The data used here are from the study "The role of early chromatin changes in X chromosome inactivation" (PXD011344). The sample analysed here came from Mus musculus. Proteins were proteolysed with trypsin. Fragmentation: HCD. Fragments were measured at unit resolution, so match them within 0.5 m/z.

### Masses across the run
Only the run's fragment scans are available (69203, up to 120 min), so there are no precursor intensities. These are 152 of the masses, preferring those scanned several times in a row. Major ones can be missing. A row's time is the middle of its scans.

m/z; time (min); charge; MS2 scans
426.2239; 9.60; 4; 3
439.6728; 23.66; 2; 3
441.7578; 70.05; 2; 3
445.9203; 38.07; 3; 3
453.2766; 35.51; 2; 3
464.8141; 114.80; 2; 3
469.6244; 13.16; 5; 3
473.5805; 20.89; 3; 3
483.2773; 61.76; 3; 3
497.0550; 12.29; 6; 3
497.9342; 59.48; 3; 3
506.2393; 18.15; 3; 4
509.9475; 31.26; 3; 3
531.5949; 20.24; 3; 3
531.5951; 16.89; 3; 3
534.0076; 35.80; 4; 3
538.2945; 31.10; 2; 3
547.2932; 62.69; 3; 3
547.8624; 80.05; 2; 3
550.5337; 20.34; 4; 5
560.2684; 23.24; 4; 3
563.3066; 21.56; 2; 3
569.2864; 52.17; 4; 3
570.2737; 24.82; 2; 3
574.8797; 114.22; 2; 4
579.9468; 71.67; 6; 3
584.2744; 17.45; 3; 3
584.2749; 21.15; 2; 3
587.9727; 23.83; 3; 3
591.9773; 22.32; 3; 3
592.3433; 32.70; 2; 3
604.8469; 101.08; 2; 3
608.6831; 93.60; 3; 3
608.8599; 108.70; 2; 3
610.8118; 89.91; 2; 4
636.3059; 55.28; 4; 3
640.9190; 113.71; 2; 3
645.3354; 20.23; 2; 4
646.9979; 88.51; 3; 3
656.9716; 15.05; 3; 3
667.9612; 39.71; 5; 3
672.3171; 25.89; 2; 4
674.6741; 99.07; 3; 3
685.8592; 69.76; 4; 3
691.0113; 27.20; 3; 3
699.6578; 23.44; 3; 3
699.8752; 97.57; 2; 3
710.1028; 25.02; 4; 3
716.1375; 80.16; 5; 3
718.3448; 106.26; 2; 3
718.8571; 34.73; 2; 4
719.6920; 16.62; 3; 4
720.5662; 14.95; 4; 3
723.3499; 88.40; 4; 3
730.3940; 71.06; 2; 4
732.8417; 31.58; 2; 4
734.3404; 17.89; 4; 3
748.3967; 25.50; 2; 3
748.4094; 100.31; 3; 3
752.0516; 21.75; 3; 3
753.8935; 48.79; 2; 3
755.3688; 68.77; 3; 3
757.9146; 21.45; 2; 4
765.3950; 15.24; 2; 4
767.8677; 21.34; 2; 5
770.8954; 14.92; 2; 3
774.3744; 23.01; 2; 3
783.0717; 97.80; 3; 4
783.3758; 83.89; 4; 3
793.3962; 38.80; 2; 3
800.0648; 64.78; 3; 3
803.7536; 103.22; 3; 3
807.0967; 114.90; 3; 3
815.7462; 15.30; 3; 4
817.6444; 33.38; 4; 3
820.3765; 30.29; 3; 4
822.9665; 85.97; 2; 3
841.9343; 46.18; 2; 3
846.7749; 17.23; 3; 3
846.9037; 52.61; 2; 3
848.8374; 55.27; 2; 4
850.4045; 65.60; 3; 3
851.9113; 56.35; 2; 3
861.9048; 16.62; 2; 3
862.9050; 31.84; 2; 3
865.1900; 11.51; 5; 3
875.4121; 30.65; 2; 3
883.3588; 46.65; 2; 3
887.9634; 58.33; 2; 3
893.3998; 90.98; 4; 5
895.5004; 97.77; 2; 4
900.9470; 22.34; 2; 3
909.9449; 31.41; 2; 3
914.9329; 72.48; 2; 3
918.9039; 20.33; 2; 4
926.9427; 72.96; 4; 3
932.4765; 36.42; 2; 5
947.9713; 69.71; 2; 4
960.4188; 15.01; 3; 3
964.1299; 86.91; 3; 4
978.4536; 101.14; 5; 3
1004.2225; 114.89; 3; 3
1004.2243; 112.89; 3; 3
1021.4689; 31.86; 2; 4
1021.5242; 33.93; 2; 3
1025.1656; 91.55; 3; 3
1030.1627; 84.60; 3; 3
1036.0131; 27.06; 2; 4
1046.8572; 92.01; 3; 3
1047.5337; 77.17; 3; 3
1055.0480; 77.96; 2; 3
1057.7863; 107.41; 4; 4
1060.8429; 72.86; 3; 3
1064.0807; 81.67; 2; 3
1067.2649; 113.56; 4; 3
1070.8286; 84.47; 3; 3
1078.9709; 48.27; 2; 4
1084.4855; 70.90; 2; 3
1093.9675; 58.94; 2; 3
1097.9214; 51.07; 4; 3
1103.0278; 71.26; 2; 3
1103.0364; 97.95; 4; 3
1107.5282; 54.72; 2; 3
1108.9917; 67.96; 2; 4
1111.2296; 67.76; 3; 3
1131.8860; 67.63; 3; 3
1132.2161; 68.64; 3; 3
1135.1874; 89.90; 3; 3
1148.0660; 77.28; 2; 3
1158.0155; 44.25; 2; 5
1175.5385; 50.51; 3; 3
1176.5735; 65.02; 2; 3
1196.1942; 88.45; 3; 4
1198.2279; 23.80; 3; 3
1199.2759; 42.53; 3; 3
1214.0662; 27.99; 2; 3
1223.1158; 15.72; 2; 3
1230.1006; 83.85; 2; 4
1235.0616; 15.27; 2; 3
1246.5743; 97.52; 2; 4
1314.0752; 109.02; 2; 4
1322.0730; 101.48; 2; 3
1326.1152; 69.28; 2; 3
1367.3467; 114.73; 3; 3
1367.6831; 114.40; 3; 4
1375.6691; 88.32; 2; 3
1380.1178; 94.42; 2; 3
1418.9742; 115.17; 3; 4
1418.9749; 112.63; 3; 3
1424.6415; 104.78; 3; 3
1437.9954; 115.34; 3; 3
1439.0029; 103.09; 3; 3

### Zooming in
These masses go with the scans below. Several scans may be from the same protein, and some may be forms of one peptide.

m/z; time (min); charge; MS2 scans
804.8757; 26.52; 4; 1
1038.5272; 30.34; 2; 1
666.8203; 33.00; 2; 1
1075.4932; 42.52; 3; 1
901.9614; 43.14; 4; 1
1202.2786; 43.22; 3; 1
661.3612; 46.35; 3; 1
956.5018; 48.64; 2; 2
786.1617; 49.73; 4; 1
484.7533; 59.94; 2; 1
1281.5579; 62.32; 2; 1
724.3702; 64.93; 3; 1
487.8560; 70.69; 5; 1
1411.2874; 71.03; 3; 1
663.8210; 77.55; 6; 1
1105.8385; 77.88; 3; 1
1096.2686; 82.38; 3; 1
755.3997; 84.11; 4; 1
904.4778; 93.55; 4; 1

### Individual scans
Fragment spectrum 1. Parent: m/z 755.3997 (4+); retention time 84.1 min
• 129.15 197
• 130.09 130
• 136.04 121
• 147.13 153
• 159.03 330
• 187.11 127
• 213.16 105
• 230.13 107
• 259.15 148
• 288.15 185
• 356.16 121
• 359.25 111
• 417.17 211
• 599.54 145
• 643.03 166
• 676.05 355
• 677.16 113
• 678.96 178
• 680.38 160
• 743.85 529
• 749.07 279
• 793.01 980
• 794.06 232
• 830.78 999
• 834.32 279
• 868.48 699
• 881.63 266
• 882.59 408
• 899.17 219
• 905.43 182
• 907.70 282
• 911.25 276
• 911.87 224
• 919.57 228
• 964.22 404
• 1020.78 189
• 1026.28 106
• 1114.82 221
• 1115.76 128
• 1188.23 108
Peak labels:
- 129.15: y1-H2O
- 147.13: y1
- 159.03: b2
- 288.15: b3
- 359.25: y3
- 417.17: b4
- 793.01: y15^2
- 830.78: y23^3
- 868.48: y24^3
- 907.70: y17^2
- 911.25: y25^3
- 964.22: y18^2
- 1020.78: y19^2
- 1114.82: y21^2
- 1188.23: y22^2
First choice: TGEEINFGMLITKPASEGATLRVEDLVK
Match confidence: 0.90
Other possibilities: -

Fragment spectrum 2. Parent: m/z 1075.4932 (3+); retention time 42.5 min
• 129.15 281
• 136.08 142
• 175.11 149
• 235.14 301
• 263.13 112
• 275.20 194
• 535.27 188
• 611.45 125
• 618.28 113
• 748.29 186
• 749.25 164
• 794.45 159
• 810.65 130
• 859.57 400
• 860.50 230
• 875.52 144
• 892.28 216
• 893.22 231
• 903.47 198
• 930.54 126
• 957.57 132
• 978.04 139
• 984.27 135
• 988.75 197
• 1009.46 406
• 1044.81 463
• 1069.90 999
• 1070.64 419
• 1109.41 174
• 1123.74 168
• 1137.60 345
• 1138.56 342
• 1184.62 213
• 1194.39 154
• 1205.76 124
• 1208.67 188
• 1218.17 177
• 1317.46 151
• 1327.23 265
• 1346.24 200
Peak labels:
- 136.08: Imm-Y
- 235.14: a2
- 263.13: b2
- 275.20: y2
- 535.27: b5 or y4
- 618.28: b11^2
- 748.29: b13^2
- 810.65: y6
- 892.28: b16^2
- 903.47: b8
- 930.54: y15^2
- 984.27: b25^3
- 1044.81: y17^2
- 1137.60: b10
First choice: YVSGKRPDYAPMESSDEEDEEFQFIKK
Match confidence: 0.90
Other possibilities: -

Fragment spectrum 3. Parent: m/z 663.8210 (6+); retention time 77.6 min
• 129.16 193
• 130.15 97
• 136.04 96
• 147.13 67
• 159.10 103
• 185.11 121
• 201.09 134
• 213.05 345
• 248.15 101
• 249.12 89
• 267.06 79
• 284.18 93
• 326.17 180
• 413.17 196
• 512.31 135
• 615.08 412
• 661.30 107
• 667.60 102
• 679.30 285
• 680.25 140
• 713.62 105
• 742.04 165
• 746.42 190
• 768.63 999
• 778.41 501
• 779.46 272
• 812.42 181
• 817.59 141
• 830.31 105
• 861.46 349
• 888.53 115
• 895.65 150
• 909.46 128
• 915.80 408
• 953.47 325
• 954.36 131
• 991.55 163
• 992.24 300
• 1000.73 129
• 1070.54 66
Peak labels:
- 129.16: y1-H2O
- 136.04: Imm-Y
- 147.13: y1
- 159.10: Imm-W
- 248.15: y2
- 267.06: b2
- 667.60: y18^3
- 679.30: b5
- 680.25: b5 M+1
- 746.42: y7
- 778.41: b6
- 779.46: b6 M+1
- 812.42: y21^3
- 817.59: y8
- 861.46: y22^3
- 888.53: y9
- 909.46: b7
- 915.80: y23^3
- 953.47: y24^3
- 991.55: y18-H2O^2 or y25^3
- 1000.73: y18^2
First choice: EHPWEVMPDLYFYRDPEEIEKEEQAAAEKAVTK
Match confidence: 0.90
Other possibilities: -

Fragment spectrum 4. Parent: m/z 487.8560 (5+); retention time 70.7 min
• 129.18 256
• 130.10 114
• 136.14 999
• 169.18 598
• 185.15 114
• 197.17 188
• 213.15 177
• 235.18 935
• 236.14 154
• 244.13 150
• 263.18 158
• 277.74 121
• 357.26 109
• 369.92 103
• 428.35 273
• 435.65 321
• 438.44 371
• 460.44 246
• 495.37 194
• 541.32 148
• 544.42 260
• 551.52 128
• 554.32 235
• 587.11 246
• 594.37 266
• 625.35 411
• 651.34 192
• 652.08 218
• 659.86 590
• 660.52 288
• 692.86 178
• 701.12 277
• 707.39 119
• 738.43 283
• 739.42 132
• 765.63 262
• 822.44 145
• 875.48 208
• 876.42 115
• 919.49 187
Peak labels:
- 136.14: Imm-Y
- 235.18: a2
- 263.18: b2
- 277.74: y4^2
- 369.92: y6^2
- 438.44: y7^2
- 551.52: y9^2
- 554.32: y4
- 587.11: y10^2
- 625.35: y5
- 651.34: y11^2
- 659.86: y17^3
- 701.12: y12^2
- 738.43: y6
- 739.42: y6 M+1
- 765.63: y13^2
- 875.48: y7
- 876.42: y7 M+1
First choice: YVPVSCEKEVEALLHLAHQNR
Match confidence: 0.99
Other possibilities: -

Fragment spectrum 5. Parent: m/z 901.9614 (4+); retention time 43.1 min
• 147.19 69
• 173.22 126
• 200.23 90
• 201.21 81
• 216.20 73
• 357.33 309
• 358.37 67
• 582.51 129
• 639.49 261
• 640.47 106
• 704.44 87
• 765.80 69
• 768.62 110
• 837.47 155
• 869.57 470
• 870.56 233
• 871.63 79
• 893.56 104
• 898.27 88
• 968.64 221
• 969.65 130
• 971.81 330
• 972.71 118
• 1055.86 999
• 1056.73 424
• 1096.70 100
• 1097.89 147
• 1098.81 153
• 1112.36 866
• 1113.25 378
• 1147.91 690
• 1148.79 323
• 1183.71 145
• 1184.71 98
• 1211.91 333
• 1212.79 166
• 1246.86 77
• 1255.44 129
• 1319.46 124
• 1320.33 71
Peak labels:
- 147.19: y1
- 173.22: a2
- 357.33: y3
- 358.37: y3 M+1
- 582.51: y6
- 639.49: y7
- 640.47: y7 M+1
- 704.44: b22^3
- 765.80: b24^3
- 768.62: y8
- 837.47: b26^3
- 869.57: y9
- 870.56: y9 M+1
- 968.64: y10
- 969.65: y10 M+1
- 971.81: b20^2
- 1055.86: b22^2
- 1096.70: y11
- 1112.36: b23^2
- 1147.91: b24^2
- 1183.71: y12
- 1184.71: y12 M+1
- 1211.91: b25^2
- 1255.44: b26^2
- 1319.46: b27^2
First choice: SLDGAAAAESTDRSPRPTSAPAIAQSQVTEGPGAPIK
Match confidence: 0.90
Other possibilities: -

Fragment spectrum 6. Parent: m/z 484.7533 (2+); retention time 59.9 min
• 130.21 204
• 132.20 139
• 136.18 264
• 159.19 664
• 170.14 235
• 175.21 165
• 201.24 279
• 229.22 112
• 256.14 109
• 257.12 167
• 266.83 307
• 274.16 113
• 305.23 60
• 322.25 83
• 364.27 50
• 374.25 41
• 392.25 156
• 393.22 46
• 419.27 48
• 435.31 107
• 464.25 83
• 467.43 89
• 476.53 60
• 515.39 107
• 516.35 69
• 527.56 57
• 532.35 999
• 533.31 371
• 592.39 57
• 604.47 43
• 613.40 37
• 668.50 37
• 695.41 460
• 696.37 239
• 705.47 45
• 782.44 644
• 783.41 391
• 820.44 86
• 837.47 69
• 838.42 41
Peak labels:
- 136.18: Imm-Y
- 175.21: y1
- 256.14: b2-H2O
- 257.12: b2-NH3
- 266.83: y4^2
- 274.16: b2
- 305.23: y2-NH3
- 322.25: y2
- 419.27: b3-H2O
- 435.31: y3
- 515.39: y4-NH3
- 532.35: y4
- 533.31: y4 M+1
- 695.41: y5
- 696.37: y5 M+1
- 782.44: y6
- 783.41: y6 M+1
First choice: WSYPLFR
Match confidence: 0.99
Other possibilities: -

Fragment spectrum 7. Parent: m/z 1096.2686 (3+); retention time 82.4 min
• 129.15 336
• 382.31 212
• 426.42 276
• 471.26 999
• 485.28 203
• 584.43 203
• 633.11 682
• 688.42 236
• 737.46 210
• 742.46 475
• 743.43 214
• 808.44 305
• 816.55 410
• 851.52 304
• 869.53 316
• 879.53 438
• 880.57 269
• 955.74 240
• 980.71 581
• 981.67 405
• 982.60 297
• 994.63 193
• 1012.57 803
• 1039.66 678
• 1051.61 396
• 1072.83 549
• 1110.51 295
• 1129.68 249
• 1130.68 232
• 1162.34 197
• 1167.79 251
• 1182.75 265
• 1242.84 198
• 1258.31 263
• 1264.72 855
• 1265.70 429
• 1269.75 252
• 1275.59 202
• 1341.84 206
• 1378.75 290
Peak labels:
- 471.26: y4
- 584.43: y5
- 633.11: y13^2
- 688.42: b6
- 742.46: y7
- 743.43: y7 M+1
- 816.55: b7
- 994.63: b9-H2O
- 1012.57: b9
- 1039.66: y10
- 1051.61: b19-H2O^2
- 1167.79: y12
- 1264.72: y13
- 1265.70: y13 M+1
- 1378.75: y14
First choice: FKELGIQPVPLQTITNENPAGPSLGTIPQAR
Match confidence: 0.90
Other possibilities: -

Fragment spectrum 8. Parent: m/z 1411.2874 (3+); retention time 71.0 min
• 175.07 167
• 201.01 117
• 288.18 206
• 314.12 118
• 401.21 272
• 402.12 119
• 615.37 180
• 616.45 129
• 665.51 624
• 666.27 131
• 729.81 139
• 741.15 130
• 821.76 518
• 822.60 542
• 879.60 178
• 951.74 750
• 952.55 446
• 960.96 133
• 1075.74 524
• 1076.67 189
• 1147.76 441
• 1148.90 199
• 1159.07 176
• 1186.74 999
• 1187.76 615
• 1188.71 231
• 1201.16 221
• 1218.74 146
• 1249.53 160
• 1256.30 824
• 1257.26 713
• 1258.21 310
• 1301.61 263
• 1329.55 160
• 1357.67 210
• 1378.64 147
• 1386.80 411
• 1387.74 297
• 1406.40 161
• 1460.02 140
Peak labels:
- 175.07: y1
- 201.01: b2
- 401.21: b4
- 615.37: y5
- 665.51: y11^2
- 729.81: y12^2
- 821.76: y14^2
- 879.60: y15^2
- 960.96: y16^2
- 1301.61: y35^3
- 1329.55: y11
- 1386.80: b26^2
- 1406.40: y24^2
First choice: LSEALAEDGNYSAVGFTYGSDYYDPSEPTEEEEPSKQR picked at isotope +1
Match confidence: 0.90
Other possibilities: -

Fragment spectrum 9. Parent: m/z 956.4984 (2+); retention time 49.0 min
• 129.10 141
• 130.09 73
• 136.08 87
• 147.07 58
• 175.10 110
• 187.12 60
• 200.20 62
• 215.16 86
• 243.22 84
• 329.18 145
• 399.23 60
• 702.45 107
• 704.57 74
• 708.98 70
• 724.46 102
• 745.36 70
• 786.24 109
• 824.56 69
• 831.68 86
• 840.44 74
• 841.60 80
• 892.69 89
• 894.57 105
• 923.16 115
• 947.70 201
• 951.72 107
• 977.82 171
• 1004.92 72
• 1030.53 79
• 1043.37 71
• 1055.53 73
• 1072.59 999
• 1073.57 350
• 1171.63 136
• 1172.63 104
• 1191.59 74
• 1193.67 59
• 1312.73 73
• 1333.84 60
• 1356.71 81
Peak labels:
- 175.10: y1
- 187.12: a2
- 215.16: b2
- 329.18: b3
- 702.45: y7
- 724.46: b7-NH3
- 840.44: b8
- 947.70: precursor-H2O^2
- 1055.53: y11-NH3
- 1072.59: y11
- 1073.57: y11 M+1
- 1171.63: y12
- 1172.63: y12 M+1
- 1193.67: b12-NH3
- 1356.71: y14
First choice: TLNINGQVPTGDGSVNGIR
Match confidence: 0.90
Other possibilities: -

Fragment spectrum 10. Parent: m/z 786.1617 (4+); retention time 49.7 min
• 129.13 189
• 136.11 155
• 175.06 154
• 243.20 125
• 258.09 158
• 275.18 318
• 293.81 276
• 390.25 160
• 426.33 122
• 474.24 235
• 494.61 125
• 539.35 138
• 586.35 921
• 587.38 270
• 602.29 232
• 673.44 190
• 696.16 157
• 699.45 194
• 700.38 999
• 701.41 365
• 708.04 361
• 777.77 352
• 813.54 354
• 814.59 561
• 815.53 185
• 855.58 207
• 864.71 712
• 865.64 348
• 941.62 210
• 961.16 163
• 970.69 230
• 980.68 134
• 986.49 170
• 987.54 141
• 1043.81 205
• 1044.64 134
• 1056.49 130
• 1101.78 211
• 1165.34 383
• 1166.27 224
Peak labels:
- 175.06: y1
- 275.18: b2
- 293.81: y5^2
- 390.25: y3
- 586.35: y5
- 587.38: y5 M+1
- 602.29: y10^2
- 696.16: b19^3
- 700.38: y6
- 701.41: y6 M+1
- 708.04: y13^2
- 813.54: y7
- 855.58: b15-H2O^2
- 864.71: b15^2
- 941.62: y8 or b17^2
- 961.16: b18-H2O^2
- 1043.81: b19^2
- 1056.49: y9
- 1165.34: b21^2
First choice: HHWSDAKKPVVLEVTPGGFDQINPVTNR
Match confidence: 0.90
Other possibilities: -

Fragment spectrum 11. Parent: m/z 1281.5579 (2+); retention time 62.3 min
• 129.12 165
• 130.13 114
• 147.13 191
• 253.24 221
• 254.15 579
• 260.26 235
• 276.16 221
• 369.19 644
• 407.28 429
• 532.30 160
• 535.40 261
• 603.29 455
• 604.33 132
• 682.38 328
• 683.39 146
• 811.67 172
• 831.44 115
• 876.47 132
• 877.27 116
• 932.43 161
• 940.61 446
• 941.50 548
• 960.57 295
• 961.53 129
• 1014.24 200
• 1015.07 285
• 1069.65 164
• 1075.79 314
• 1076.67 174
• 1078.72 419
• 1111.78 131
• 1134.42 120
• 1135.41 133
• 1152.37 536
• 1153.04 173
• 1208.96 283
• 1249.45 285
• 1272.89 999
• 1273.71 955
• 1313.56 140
Peak labels:
- 129.12: a1 or y1-H2O
- 147.13: y1
- 254.15: b2
- 260.26: y2
- 369.19: b3
- 407.28: y3
- 532.30: b4
- 535.40: y4
- 603.29: b5
- 604.33: b5 M+1
- 682.38: y5
- 831.44: b7
- 876.47: b15^2
- 932.43: a8
- 940.61: y7
- 960.57: b8
- 961.53: b8 M+1
- 1078.72: b18^2
- 1134.42: b10
- 1249.45: b11
- 1272.89: precursor-H2O^2
- 1313.56: y10
First choice: RPDYAPMESSDEEDEEFQFIK
Match confidence: 0.99
Other possibilities: -

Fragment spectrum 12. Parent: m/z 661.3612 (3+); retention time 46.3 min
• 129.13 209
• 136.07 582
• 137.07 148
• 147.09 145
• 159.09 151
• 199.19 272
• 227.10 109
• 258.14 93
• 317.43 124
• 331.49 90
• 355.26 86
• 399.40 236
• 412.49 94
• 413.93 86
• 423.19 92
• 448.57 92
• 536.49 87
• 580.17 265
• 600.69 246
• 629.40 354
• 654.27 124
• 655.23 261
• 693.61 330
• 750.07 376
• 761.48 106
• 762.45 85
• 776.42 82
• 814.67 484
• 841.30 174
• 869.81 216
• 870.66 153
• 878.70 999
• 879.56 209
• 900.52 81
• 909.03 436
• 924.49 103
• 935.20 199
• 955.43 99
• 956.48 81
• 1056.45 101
Peak labels:
- 199.19: a2
- 227.10: b2
- 355.26: b3
- 536.49: y8^2
- 600.69: y9^2
- 629.40: y10^2
- 693.61: y11^2
- 750.07: y12^2
- 814.67: y13^2
- 878.70: y14^2
- 935.20: y15^2
First choice: LLQELQGERLQLQEER
Match confidence: 0.99
Other possibilities: -

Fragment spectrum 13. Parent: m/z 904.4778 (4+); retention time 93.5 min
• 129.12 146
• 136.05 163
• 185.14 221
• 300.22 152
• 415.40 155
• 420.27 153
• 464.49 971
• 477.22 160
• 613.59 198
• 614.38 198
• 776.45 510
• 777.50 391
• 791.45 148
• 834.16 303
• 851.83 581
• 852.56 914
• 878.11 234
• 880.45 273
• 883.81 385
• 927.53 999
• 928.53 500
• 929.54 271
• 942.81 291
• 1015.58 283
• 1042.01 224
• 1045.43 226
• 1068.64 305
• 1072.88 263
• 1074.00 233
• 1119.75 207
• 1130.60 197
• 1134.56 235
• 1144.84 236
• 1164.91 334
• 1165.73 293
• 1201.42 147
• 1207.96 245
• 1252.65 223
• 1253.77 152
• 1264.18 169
Peak labels:
- 464.49: y9^2
- 614.38: y6-H2O
- 834.16: b16^2
- 851.83: y18^2
- 880.45: b8
- 883.81: b17^2
- 927.53: y9
- 928.53: y9 M+1
- 1068.64: b10
- 1252.65: b12
- 1253.77: b12 M+1
First choice: VRPVLEGESTPSPGFLVFPPGPAGPSDPPTGLSLSR
Match confidence: 0.90
Other possibilities: -

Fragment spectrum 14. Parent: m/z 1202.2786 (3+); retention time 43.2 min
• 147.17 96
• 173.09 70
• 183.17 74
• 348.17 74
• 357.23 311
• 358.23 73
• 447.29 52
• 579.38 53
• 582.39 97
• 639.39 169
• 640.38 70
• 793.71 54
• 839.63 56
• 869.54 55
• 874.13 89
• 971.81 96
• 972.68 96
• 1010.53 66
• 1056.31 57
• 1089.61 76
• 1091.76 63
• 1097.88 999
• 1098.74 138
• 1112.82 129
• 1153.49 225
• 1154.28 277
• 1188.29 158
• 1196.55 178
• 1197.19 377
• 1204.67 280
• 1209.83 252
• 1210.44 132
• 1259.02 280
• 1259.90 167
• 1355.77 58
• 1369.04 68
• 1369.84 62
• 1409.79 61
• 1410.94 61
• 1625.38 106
The same neutral mass as scan 5, in a different charge state and at about the same time. The peaks in common include that scan's b20^2, y1, y3, y6, y7 and y9.
Peak labels:
- 147.17: y1
- 173.09: a2
- 183.17: b2-H2O
- 357.23: y3
- 358.23: y3 M+1
- 582.39: y6
- 639.39: y7
- 640.38: y7 M+1
- 793.71: b16^2
- 839.63: y25^3
- 869.54: y9
- 874.13: b27-H2O^3 or b27-NH3^3
- 971.81: b20^2
- 1010.53: y21^2
- 1089.61: b12
- 1196.55: precursor-H2O^3
- 1259.02: y25^2
- 1369.04: b28^2
First choice: SLDGAAAAESTDRSPRPTSAPAIAQSQVTEGPGAPIK
Match confidence: 0.90
Other possibilities: -

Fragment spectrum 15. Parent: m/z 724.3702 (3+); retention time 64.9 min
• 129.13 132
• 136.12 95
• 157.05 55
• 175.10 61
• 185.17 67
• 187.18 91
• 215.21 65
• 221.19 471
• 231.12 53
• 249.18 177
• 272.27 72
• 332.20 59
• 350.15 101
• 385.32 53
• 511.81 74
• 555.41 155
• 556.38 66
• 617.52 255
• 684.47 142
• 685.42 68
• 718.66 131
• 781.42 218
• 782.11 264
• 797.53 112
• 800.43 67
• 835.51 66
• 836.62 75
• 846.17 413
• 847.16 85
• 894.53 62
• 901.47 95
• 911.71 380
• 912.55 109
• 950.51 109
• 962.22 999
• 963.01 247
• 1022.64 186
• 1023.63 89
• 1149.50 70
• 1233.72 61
Peak labels:
- 157.05: y1-H2O
- 175.10: y1
- 221.19: a2
- 231.12: b2-H2O
- 249.18: b2
- 272.27: y2
- 332.20: b3-H2O
- 350.15: b3
- 385.32: y3
- 511.81: y9^2
- 555.41: y5
- 556.38: y5 M+1
- 684.47: y6
- 685.42: y6 M+1
- 718.66: precursor-H2O^3
- 781.42: y15^2
- 797.53: y7
- 846.17: y16^2
- 911.71: y17^2
- 950.51: b18^2
- 962.22: y18^2
- 1022.64: y9
- 1023.63: y9 M+1
- 1149.50: b11
First choice: TFTMEGGPRGDPQLEGLIPR
Match confidence: 0.99
Other possibilities: -

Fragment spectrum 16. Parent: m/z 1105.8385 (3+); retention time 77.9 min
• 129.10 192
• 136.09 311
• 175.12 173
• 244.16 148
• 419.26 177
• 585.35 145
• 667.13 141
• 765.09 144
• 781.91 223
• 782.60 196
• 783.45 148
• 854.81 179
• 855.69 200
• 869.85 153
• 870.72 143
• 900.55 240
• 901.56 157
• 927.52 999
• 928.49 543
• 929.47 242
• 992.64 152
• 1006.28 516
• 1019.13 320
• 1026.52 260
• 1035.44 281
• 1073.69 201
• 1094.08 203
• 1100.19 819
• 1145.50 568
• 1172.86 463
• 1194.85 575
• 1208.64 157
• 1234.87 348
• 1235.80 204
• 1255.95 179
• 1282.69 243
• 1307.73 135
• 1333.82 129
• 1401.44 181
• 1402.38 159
Peak labels: nothing assigned
First choice: none found

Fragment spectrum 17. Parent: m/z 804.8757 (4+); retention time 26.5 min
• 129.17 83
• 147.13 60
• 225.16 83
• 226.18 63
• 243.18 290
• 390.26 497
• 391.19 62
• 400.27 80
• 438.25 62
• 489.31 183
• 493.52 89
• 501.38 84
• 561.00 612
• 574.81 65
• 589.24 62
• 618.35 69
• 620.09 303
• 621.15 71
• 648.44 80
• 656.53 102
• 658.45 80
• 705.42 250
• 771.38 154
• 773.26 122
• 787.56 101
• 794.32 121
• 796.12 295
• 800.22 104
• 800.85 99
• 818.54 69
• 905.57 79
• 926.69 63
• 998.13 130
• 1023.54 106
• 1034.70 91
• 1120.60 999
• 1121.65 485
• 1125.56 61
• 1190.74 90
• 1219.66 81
Peak labels:
- 225.16: b2
- 400.27: y3
- 438.25: b4
- 493.52: b9^2
- 501.38: y4
- 574.81: b10^2
- 589.24: b15^3
- 648.44: y5
- 656.53: b11^2 or b17^3
- 705.42: y6
- 771.38: b20^3
- 818.54: y7
- 905.57: y8
- 998.13: y26^3
- 1034.70: y9 or y18^2
- 1120.60: a10
- 1190.74: b21-H2O^2
First choice: SHGRPPPQQYYNSDHMASQESLGFTPQR picked at isotope +1
Match confidence: 0.90
Other possibilities: -

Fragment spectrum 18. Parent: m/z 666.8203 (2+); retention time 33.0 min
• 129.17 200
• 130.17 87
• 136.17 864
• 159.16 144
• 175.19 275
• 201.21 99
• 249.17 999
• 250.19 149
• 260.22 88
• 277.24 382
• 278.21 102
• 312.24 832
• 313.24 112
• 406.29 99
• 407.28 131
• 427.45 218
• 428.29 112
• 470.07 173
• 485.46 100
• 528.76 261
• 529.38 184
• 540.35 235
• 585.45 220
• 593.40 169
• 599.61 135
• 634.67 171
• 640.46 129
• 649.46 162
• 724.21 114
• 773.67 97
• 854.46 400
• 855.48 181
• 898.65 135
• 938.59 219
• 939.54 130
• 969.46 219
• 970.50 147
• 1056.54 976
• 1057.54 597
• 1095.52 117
Peak labels:
- 159.16: Imm-W
- 175.19: y1
- 249.17: a2
- 260.22: b2-NH3
- 277.24: b2
- 312.24: y2
- 485.46: y7^2
- 528.76: y8^2
- 540.35: y4
- 585.45: y9^2
- 854.46: y6
- 855.48: y6 M+1
- 969.46: y7
- 970.50: y7 M+1
- 1056.54: y8
- 1057.54: y8 M+1
First choice: YLSDWQLDHR
Match confidence: 0.99
Other possibilities: -

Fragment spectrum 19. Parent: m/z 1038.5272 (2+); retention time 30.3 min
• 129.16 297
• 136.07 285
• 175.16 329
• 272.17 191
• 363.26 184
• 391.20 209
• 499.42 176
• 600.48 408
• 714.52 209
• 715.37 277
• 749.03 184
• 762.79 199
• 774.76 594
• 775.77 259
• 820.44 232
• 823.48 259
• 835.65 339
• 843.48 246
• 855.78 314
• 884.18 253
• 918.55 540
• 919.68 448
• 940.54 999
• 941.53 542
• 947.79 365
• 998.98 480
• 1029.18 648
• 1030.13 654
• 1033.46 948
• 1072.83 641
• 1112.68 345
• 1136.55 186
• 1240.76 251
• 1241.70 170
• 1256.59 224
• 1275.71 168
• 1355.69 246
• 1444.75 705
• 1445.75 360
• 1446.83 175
Peak labels:
- 129.16: y1-H2O
- 136.07: Imm-Y
- 363.26: a4
- 391.20: b4
- 600.48: y5
- 714.52: y6
- 835.65: b8
- 843.48: y7
- 940.54: y8
- 941.53: y8 M+1
- 1029.18: precursor-H2O^2
- 1112.68: y10
- 1240.76: y11
- 1241.70: y11 M+1
- 1355.69: y12
First choice: LGGYLSEDQATPENPTVRK picked at isotope +1
Match confidence: 0.90
Other possibilities: -

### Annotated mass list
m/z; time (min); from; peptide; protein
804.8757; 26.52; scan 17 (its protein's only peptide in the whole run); SHGRPPPQQYYNSDHMASQESLGFTPQR picked at isotope +1; Naf1 (rests on one peptide)
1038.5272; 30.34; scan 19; LGGYLSEDQATPENPTVRK picked at isotope +1; Dnajc13
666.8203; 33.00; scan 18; YLSDWQLDHR; Chd1
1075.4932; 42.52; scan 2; YVSGKRPDYAPMESSDEEDEEFQFIKK; Mfap1a
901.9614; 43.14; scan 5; SLDGAAAAESTDRSPRPTSAPAIAQSQVTEGPGAPIK; Epb41
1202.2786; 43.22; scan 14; SLDGAAAAESTDRSPRPTSAPAIAQSQVTEGPGAPIK; Epb41
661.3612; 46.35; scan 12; LLQELQGERLQLQEER; Kifc1
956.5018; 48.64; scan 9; TLNINGQVPTGDGSVNGIR; a variant or close relative of Epb41
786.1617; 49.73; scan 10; HHWSDAKKPVVLEVTPGGFDQINPVTNR; Dnajc13
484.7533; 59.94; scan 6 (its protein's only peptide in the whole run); WSYPLFR; Sipa1l3 (rests on one peptide)
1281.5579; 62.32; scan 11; RPDYAPMESSDEEDEEFQFIK; Mfap1a
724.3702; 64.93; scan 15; TFTMEGGPRGDPQLEGLIPR; Kifc1
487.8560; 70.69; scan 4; YVPVSCEKEVEALLHLAHQNR; Kifc1
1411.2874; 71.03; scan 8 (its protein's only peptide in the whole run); LSEALAEDGNYSAVGFTYGSDYYDPSEPTEEEEPSKQR picked at isotope +1; Sfswap (rests on one peptide)
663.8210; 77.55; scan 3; EHPWEVMPDLYFYRDPEEIEKEEQAAAEKAVTK; Rpsa
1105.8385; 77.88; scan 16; unknown; -
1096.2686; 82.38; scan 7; FKELGIQPVPLQTITNENPAGPSLGTIPQAR; Herc2
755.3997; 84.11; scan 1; TGEEINFGMLITKPASEGATLRVEDLVK; Mre11
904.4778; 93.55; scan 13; VRPVLEGESTPSPGFLVFPPGPAGPSDPPTGLSLSR; Kifc1

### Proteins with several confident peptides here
- Scans 2 and 11: 2 peptides of Microfibrillar-associated protein 1A (Mfap1a, C0HKD8). These scans cover residues 39-65 of its 439 residues.
- Scans 4, 12, 13 and 15: 4 peptides of Kinesin-like protein KIFC1 (Kifc1, Q9QWT9). These scans cover residues 227-242, 318-353, 418-437 and 505-525 of its 674 residues.
- Scans 5, 9 and 14: 2 peptides of Protein 4.1 (Epb41, P48193) or of its close relatives.
- Scans 10 and 19: 2 peptides of DnaJ heat shock protein family (Hsp40) member C13 (Dnajc13, D4AFX7). These scans cover residues 119-146 and 1594-1612 of its 2248 residues.